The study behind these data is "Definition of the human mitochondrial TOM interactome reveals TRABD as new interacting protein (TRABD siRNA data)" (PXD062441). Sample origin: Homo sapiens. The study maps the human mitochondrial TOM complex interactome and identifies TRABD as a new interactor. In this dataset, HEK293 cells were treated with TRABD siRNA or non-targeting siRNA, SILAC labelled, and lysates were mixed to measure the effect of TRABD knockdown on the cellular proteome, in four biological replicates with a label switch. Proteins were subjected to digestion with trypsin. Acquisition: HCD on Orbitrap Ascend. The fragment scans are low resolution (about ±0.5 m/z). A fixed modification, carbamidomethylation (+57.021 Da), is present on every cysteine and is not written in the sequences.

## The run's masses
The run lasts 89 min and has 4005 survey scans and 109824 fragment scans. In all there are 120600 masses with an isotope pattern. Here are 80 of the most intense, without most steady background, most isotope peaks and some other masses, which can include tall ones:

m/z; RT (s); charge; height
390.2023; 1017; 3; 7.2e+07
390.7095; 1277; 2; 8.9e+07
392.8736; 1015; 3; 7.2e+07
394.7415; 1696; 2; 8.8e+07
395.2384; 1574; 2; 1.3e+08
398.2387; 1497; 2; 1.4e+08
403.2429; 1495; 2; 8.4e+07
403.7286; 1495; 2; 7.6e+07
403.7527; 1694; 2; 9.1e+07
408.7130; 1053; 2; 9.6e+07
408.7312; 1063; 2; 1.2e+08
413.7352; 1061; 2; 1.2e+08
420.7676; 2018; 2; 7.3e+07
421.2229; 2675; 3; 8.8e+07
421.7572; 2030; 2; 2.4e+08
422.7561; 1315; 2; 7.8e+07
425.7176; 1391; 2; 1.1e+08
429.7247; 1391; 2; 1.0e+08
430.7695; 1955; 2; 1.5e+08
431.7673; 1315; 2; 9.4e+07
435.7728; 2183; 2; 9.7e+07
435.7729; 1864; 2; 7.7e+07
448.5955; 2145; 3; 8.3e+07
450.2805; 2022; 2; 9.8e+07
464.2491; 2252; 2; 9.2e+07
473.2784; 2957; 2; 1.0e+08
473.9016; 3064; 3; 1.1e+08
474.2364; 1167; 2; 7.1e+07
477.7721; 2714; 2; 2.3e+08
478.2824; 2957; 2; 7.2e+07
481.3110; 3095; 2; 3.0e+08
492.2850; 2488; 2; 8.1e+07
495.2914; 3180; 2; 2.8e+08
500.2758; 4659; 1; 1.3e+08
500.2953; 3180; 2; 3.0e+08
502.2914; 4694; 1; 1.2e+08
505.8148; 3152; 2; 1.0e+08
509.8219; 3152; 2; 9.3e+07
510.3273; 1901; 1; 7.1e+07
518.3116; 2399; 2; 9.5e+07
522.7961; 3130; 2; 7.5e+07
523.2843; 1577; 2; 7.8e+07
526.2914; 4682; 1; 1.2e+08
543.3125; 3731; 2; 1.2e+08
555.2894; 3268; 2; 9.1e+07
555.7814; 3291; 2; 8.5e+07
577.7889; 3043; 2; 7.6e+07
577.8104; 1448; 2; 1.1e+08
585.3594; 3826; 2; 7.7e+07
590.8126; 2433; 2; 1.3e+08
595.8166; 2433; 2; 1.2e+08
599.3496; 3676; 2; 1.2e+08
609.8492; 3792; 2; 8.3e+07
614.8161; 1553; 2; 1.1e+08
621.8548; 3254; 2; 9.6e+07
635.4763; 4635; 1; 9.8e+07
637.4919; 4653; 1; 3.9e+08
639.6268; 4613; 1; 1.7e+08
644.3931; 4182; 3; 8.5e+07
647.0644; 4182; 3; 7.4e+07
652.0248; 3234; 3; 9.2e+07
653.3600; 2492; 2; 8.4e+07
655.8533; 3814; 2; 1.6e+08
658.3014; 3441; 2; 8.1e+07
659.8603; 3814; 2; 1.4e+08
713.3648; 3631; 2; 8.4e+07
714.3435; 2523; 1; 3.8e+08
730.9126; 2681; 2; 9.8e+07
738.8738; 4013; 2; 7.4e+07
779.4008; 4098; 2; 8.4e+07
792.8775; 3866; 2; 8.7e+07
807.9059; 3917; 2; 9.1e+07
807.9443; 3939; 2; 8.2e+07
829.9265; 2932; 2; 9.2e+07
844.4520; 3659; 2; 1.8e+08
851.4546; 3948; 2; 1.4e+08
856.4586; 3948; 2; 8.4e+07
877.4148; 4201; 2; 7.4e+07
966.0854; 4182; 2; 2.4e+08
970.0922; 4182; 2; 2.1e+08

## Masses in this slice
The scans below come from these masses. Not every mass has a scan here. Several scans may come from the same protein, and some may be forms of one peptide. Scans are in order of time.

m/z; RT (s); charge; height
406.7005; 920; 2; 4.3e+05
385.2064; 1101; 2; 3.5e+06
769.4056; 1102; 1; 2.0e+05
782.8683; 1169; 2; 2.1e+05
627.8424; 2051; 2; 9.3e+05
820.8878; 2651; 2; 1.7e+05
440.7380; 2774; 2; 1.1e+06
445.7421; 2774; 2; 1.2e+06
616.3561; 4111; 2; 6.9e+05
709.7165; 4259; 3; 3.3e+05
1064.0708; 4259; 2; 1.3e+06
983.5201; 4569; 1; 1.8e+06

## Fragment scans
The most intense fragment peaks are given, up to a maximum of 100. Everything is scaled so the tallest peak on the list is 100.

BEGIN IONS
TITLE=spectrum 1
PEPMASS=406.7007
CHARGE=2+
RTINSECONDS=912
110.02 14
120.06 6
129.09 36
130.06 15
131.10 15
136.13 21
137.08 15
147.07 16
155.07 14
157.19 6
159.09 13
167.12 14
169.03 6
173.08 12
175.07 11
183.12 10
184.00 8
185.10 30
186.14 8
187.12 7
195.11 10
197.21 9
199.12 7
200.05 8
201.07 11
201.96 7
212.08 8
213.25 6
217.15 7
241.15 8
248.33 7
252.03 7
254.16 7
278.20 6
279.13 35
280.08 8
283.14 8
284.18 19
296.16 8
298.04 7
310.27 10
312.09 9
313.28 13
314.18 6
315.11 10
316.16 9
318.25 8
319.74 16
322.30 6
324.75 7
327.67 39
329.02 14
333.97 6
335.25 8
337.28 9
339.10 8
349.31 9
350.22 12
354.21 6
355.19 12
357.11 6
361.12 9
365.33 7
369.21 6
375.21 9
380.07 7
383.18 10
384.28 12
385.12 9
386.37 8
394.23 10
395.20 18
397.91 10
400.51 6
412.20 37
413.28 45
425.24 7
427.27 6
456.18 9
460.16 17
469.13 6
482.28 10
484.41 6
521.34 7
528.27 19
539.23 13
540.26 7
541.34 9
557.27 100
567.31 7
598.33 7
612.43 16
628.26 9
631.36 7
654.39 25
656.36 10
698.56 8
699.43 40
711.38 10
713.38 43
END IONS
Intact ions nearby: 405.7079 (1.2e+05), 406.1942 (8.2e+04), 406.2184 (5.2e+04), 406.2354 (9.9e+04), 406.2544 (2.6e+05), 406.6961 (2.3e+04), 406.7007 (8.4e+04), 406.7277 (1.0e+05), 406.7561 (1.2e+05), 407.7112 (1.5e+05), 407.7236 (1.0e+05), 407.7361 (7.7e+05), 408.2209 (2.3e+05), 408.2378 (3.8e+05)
Rank 1: TGPPMGSR(+10.01) - near certain
From: Eukaryotic translation initiation factor 4H (EIF4H, Q15056)
Peak assignments: 131.10 -> a2; 159.09 -> b2; 167.12 -> y1-H2O; 185.10 -> y1; 254.16 -> y2-H2O; 279.13 -> y5++; 312.09 -> y3-NH3; 327.67 -> y6++; 329.02 -> y3; 335.25 -> b4-H2O; 397.91 -> prec-H2O++; 460.16 -> y4; 539.23 -> y5-H2O; 557.27 -> y5; 628.26 -> b7; 654.39 -> y6; 711.38 -> y7

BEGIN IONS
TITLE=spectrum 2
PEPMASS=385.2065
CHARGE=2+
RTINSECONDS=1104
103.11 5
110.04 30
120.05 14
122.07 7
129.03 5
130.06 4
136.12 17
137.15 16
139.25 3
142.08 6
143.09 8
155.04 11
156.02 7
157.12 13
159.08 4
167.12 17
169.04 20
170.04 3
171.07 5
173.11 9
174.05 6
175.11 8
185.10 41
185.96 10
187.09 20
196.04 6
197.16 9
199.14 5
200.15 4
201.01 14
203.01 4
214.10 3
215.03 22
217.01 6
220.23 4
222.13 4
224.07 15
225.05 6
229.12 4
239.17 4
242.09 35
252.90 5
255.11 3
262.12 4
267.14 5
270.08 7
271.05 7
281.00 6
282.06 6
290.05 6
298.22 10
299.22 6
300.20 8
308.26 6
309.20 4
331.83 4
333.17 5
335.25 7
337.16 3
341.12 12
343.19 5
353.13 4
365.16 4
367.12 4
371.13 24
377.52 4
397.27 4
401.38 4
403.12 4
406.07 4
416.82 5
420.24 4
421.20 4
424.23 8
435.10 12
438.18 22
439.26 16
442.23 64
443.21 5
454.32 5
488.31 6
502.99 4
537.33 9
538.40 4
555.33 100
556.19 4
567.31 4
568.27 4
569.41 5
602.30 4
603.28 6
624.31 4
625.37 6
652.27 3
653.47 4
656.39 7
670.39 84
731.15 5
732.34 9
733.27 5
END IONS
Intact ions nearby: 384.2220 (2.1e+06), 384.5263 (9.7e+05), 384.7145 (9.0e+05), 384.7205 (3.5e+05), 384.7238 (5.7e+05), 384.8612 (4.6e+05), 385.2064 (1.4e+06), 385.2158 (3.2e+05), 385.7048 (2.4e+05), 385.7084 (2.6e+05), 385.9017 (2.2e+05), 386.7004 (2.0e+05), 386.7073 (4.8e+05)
Rank 1: VDIAEGR(+10.01) - near certain
From: Eukaryotic translation initiation factor 4H (EIF4H, Q15056)
Peak assignments: 167.12 -> y1-H2O; 185.10 -> y1; 187.09 -> a2; 197.16 -> b2-H2O; 215.03 -> b2; 224.07 -> y2-H2O; 242.09 -> y2; 300.20 -> a3; 353.13 -> y3-H2O; 371.13 -> y3; 424.23 -> y4-H2O; 442.23 -> y4; 443.21 -> y4 M+1; 537.33 -> y5-H2O; 538.40 -> y5-H2O M+1; 555.33 -> y5; 556.19 -> y5 M+1; 567.31 -> b6-H2O; 652.27 -> y6-H2O; 670.39 -> y6

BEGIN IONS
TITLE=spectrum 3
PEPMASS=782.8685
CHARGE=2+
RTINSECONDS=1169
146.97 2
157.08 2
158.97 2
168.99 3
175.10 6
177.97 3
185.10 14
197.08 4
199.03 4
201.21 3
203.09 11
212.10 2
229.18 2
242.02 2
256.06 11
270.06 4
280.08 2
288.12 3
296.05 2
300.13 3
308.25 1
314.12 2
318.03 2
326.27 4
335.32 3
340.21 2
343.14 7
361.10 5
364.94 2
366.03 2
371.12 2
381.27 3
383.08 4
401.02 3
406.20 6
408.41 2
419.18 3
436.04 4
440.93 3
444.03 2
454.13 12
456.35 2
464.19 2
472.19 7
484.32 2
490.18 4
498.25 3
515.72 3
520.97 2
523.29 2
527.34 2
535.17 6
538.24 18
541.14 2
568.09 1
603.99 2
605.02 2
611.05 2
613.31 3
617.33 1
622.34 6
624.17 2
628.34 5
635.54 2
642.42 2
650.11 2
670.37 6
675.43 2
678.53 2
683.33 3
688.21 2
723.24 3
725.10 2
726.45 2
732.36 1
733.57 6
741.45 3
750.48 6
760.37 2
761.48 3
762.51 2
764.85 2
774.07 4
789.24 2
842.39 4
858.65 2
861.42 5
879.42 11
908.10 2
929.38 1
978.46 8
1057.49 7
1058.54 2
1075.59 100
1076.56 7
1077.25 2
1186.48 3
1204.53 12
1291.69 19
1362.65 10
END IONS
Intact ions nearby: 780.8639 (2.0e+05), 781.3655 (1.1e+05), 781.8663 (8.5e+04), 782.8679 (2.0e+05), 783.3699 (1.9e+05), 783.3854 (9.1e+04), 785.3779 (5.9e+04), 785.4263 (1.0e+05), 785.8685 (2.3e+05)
Rank 1: TTASEPVEQSEATSK - near certain
From: Pre-mRNA-splicing regulator WTAP (WTAP, Q15007)
Peak assignments: 175.10 -> a2; 185.10 -> b2-H2O; 203.09 -> b2; 256.06 -> b3-H2O; 335.32 -> y3; 343.14 -> b4-H2O; 361.10 -> b4; 406.20 -> y4; 472.19 -> b5-H2O; 490.18 -> b5; 535.17 -> y5; 538.24 -> y10++; 622.34 -> y6; 750.48 -> y7; 861.42 -> y8-H2O; 879.42 -> y8; 978.46 -> y9; 1057.49 -> y10-H2O; 1075.59 -> y10; 1076.56 -> y10 M+1; 1186.48 -> y11-H2O; 1204.53 -> y11; 1291.69 -> y12; 1362.65 -> y13

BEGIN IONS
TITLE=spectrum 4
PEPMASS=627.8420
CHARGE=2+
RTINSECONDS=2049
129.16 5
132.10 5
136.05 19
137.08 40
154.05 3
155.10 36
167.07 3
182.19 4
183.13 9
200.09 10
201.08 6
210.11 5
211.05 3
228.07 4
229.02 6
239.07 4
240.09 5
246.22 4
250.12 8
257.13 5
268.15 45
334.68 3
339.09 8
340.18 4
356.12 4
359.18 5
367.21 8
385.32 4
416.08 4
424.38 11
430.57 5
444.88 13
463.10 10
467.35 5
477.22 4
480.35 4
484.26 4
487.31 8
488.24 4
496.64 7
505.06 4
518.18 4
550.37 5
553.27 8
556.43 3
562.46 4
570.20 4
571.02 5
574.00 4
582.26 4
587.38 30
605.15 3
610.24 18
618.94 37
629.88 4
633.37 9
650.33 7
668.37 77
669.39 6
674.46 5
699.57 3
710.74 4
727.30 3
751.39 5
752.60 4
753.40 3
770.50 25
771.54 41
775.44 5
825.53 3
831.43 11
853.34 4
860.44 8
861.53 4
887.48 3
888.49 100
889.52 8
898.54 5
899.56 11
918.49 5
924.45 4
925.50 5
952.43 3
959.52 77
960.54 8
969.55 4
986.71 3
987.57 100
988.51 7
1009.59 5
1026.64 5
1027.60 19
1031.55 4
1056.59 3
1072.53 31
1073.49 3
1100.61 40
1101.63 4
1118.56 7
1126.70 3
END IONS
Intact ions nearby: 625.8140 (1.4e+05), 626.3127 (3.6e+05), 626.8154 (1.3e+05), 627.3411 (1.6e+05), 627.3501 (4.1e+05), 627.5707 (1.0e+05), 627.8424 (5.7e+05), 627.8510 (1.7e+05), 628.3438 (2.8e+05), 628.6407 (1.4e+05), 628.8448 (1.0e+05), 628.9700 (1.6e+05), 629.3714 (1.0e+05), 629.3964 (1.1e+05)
Rank 1: QVQQPSVAQ(+0.98)LR - likely
From: Pre-mRNA-splicing regulator WTAP (WTAP, Q15007), if the peptide is right
Peak assignments: 200.09 -> a2; 210.11 -> b2-H2O; 339.09 -> b3-NH3; 467.35 -> b4-NH3; 484.26 -> b4; 587.38 -> y5; 618.94 -> prec-H2O++; 650.33 -> b6-H2O; 668.37 -> b6; 669.39 -> b6 M+1; 674.46 -> y6; 771.54 -> y7; 899.56 -> y8; 1009.59 -> y9-H2O; 1027.60 -> y9; 1126.70 -> y10

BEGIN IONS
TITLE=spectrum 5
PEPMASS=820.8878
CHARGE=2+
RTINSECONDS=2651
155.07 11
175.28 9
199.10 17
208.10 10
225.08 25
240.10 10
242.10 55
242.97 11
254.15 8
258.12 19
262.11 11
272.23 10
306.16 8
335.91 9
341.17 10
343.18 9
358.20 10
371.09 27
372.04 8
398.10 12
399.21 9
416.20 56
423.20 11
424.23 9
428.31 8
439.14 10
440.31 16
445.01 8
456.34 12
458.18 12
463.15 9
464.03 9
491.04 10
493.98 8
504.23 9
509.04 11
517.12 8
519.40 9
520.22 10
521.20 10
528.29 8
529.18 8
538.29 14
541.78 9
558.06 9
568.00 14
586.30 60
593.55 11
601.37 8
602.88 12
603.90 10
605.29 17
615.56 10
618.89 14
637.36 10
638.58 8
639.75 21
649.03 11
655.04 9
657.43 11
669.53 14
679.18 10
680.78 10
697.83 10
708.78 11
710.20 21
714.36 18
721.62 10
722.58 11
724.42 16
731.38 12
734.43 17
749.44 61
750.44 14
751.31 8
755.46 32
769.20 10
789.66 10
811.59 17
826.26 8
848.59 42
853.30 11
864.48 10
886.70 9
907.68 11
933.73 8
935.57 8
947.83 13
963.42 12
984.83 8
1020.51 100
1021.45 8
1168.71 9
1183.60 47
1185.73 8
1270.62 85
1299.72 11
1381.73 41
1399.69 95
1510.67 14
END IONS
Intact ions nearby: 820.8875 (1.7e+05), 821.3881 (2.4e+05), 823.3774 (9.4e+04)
Rank 1: IQESYGDVYGICTK(+8.01) - near certain
From: Plasma membrane calcium-transporting ATPase 1 (ATP2B1, P20020)
Peak assignments: 155.07 -> y1; 225.08 -> b2-NH3; 242.10 -> b2; 343.18 -> a3; 371.09 -> b3; 372.04 -> b3 M+1; 416.20 -> y3; 440.31 -> b4-H2O; 458.18 -> b4; 586.30 -> y5; 731.38 -> y6-H2O; 749.44 -> y6; 750.44 -> y6 M+1; 755.46 -> y13-H2O++; 848.59 -> y7; 864.48 -> a8; 963.42 -> y8; 1020.51 -> y9; 1021.45 -> y9 M+1; 1183.60 -> y10; 1270.62 -> y11; 1399.69 -> y12; 1510.67 -> y13-NH3

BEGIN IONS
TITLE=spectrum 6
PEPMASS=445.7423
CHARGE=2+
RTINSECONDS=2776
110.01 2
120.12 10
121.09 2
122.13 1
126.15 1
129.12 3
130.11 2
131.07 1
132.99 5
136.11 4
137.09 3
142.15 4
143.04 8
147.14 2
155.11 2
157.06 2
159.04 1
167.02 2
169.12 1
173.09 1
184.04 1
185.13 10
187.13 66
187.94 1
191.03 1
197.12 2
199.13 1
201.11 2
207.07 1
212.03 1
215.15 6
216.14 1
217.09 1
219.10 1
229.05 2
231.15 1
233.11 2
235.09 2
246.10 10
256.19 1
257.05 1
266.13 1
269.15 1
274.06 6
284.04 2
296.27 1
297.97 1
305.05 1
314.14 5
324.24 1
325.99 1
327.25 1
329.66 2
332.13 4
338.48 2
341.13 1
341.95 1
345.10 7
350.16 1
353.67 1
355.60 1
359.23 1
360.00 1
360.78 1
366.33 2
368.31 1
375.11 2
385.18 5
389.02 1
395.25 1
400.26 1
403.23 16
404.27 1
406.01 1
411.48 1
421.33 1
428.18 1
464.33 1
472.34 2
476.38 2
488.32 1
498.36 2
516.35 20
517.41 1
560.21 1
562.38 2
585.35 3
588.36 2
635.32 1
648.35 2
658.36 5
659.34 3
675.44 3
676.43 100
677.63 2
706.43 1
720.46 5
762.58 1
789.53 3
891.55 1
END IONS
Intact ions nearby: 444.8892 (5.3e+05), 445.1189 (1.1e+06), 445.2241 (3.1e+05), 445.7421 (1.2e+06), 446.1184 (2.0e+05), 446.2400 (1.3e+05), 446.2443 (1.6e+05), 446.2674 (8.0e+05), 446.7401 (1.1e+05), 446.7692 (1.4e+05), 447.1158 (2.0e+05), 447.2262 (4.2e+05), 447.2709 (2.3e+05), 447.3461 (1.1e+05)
Rank 1: TICLAFR(+10.01) - near certain
From: Plasma membrane calcium-transporting ATPase 1 (ATP2B1, P20020)
Peak assignments: 120.12 -> immonium F; 185.13 -> y1; 187.13 -> a2; 197.12 -> b2-H2O; 215.15 -> b2; 314.14 -> y2-H2O; 332.13 -> y2; 385.18 -> y3-H2O; 403.23 -> y3; 404.27 -> y3 M+1; 516.35 -> y4; 517.41 -> y4 M+1; 658.36 -> y5-H2O; 676.43 -> y5; 789.53 -> y6

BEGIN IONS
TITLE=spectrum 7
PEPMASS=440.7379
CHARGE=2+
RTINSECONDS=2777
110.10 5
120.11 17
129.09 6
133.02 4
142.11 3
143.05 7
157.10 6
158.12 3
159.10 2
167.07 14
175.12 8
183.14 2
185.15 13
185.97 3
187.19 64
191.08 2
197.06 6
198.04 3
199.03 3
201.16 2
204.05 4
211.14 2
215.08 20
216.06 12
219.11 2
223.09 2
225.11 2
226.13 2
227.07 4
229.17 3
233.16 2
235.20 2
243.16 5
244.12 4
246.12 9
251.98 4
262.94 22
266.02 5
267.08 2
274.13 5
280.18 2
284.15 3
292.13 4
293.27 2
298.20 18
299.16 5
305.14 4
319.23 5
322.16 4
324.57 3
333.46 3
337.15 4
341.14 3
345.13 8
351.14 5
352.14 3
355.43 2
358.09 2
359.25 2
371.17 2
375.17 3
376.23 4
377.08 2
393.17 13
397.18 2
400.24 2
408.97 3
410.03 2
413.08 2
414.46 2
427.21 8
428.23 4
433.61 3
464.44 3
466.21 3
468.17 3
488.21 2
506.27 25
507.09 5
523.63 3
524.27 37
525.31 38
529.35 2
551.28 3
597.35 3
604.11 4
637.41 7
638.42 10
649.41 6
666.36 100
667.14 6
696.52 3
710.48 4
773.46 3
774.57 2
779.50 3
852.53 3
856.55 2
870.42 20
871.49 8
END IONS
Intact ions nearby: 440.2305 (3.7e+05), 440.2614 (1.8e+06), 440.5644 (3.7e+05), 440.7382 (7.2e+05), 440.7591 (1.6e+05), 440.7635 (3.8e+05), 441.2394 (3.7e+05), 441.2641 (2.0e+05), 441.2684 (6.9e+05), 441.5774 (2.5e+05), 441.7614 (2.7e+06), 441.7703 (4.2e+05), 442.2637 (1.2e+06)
Compared with scan 6, the neutral mass is about 10.01 Da lighter. Recurring here: scan 6's b2. Shifted by that mass: scan 6's y1 to 175.12, y2 to 322.16, y3 to 393.17, y4 to 506.27, y5 to 666.36.
Rank 1: TICLAFR - near certain
From: Plasma membrane calcium-transporting ATPase 1 (ATP2B1, P20020)
Peak assignments: 120.11 -> immonium F; 157.10 -> y1-H2O; 175.12 -> y1; 187.19 -> a2; 197.06 -> b2-H2O; 215.08 -> b2; 305.14 -> y2-NH3; 322.16 -> y2; 393.17 -> y3; 488.21 -> b4; 506.27 -> y4; 507.09 -> y4 M+1; 666.36 -> y5

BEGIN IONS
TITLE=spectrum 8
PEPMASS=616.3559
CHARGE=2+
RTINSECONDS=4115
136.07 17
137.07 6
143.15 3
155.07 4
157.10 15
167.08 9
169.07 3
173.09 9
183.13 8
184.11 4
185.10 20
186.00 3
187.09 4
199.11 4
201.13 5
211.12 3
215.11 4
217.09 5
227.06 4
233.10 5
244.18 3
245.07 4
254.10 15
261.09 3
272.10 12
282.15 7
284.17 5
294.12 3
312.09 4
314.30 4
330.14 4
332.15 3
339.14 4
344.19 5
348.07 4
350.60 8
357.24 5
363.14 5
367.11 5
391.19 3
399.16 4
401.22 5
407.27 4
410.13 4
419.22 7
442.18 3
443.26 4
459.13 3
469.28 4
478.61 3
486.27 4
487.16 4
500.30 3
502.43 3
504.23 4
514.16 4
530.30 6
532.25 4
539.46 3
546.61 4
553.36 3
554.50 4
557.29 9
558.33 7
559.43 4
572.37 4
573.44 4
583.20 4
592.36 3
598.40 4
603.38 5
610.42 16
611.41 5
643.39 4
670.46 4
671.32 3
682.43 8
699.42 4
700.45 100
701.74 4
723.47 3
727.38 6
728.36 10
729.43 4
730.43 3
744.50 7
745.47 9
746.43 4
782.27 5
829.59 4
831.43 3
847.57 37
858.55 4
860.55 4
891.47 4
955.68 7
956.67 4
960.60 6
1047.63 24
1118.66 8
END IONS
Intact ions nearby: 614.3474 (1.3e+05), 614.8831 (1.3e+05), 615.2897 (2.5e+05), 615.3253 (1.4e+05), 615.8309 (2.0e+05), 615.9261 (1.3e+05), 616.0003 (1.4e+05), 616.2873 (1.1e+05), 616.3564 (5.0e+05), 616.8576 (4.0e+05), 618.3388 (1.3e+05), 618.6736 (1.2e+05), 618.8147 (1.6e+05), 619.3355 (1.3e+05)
Rank 1: LASLFPALFSR(+10.01) - very likely
From: Multiple inositol polyphosphate phosphatase 1 (MINPP1, Q9UNW1)
Peak assignments: 157.10 -> a2; 167.08 -> b2-H2O or y1-H2O; 185.10 -> y1 or b2; 244.18 -> a3; 254.10 -> b3-H2O or y2-H2O; 272.10 -> y2; 350.60 -> y6++; 357.24 -> a4; 401.22 -> y3-H2O; 419.22 -> y3; 603.38 -> y5; 682.43 -> b7-H2O or y6-H2O; 700.45 -> y6; 829.59 -> y7-H2O; 847.57 -> y7; 1047.63 -> y9 or b10; 1118.66 -> y10

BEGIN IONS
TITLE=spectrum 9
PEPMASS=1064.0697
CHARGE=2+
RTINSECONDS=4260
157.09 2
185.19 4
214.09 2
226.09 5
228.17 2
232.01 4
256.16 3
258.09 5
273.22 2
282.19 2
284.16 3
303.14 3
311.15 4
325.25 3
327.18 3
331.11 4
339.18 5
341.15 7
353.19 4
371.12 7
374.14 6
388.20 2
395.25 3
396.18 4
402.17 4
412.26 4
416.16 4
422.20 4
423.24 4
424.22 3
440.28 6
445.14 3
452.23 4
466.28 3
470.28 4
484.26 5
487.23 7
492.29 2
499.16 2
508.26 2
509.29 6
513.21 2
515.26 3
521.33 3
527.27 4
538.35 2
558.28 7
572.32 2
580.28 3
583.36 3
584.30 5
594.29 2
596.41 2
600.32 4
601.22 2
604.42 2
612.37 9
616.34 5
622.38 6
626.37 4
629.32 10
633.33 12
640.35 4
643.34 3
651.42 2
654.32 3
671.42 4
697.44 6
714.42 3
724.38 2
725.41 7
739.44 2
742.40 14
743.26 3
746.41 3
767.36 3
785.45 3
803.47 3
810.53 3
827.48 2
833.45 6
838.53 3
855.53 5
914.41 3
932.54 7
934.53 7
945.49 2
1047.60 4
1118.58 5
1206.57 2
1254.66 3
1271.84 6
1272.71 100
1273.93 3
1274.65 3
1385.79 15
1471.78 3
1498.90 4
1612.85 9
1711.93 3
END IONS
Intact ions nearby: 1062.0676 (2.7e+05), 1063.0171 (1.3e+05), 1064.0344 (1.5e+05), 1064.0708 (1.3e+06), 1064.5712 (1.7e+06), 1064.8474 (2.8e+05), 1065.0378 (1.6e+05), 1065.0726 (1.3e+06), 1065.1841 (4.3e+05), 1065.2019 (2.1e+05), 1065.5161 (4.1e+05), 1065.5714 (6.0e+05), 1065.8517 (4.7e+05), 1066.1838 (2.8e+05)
Rank 1: LAACVNLIPQITSIYEWK(+8.01) - near certain
From: Protein CutA (CUTA, O60888)
Peak assignments: 157.09 -> a2; 185.19 -> b2; 228.17 -> a3; 256.16 -> b3; 341.15 -> y2; 388.20 -> a4; 416.16 -> b4; 452.23 -> y3-H2O; 470.28 -> y3; 487.23 -> a5; 515.26 -> b5; 612.37 -> b6-NH3; 616.34 -> y4-NH3; 629.32 -> b6; 633.33 -> y4; 714.42 -> a7; 724.38 -> b7-H2O; 725.41 -> b7-NH3; 742.40 -> b7; 743.26 -> b7 M+1; 746.41 -> y5; 827.48 -> a8; 833.45 -> y6; 838.53 -> b8-NH3; 855.53 -> b8; 1047.60 -> y8; 1254.66 -> y10-H2O; 1272.71 -> y10; 1385.79 -> y11; 1498.90 -> y12; 1612.85 -> y13; 1711.93 -> y14

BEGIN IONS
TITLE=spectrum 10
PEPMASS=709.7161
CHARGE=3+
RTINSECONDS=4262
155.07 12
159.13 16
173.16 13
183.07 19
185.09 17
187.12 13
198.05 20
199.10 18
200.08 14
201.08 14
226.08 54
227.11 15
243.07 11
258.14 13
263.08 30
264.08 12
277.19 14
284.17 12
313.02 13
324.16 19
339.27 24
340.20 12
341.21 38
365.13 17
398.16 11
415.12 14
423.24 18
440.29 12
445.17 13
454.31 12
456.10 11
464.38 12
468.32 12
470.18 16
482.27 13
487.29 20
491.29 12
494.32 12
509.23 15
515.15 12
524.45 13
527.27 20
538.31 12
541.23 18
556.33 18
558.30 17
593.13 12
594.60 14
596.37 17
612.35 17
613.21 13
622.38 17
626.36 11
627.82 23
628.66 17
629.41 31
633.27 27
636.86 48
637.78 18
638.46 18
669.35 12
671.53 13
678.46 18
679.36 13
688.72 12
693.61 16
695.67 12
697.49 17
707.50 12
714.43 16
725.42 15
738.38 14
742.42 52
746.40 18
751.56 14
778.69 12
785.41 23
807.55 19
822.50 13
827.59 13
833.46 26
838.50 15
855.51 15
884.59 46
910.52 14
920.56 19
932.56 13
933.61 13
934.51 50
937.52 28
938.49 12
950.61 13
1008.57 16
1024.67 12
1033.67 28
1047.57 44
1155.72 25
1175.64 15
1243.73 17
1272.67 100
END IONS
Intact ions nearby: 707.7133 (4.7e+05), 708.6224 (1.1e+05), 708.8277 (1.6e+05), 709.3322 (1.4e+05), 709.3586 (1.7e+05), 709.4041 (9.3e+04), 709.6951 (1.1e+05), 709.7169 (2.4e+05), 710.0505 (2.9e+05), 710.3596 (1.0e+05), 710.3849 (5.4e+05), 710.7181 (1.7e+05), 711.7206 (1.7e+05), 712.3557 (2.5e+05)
The same neutral mass as scan 9, in a different charge state and at about the same time. The peaks in common include that scan's b8, y2, y3, y4, y5, y6, y8 and y10.
Rank 1: LAACVNLIPQITSIYEWK(+8.01) - near certain
From: Protein CutA (CUTA, O60888)
Peak assignments: 155.07 -> y1; 159.13 -> immonium W; 185.09 -> b2; 324.16 -> y2-NH3; 341.21 -> y2; 398.16 -> b4-H2O; 470.18 -> y3; 487.29 -> a5; 629.41 -> b6; 633.27 -> y4; 636.86 -> y10++; 693.61 -> y11++; 714.43 -> a7; 725.42 -> b7-NH3; 742.42 -> b7; 746.40 -> y5; 833.46 -> y6; 838.50 -> b8-NH3; 855.51 -> b8; 934.51 -> y7; 1047.57 -> y8; 1175.64 -> y9; 1272.67 -> y10

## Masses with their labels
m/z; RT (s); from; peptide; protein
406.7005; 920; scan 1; TGPPMGSR(+10.01); EIF4H
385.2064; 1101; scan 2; VDIAEGR(+10.01); EIF4H
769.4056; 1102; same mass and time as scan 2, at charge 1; VDIAEGR(+10.01); EIF4H
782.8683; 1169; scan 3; TTASEPVEQSEATSK; WTAP
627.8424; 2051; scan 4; QVQQPSVAQ(+0.98)LR (uncertain); WTAP, if the peptide is right
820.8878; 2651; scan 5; IQESYGDVYGICTK(+8.01); ATP2B1
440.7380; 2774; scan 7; TICLAFR; ATP2B1
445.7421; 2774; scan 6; TICLAFR(+10.01); ATP2B1
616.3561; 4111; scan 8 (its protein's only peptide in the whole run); LASLFPALFSR(+10.01); MINPP1 (rests on one peptide)
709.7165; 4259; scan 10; LAACVNLIPQITSIYEWK(+8.01); CUTA
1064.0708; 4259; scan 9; LAACVNLIPQITSIYEWK(+8.01); CUTA
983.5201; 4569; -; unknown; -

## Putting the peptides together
- Scans 1 and 2: 2 peptides of Eukaryotic translation initiation factor 4H (EIF4H, Q15056). These scans cover residues 113-119 and 176-183 of its 248 residues.
- Scans 5, 6 and 7: 2 peptides of Plasma membrane calcium-transporting ATPase 1 (ATP2B1, P20020). These scans cover residues 49-62 and 647-653 of its 1220 residues.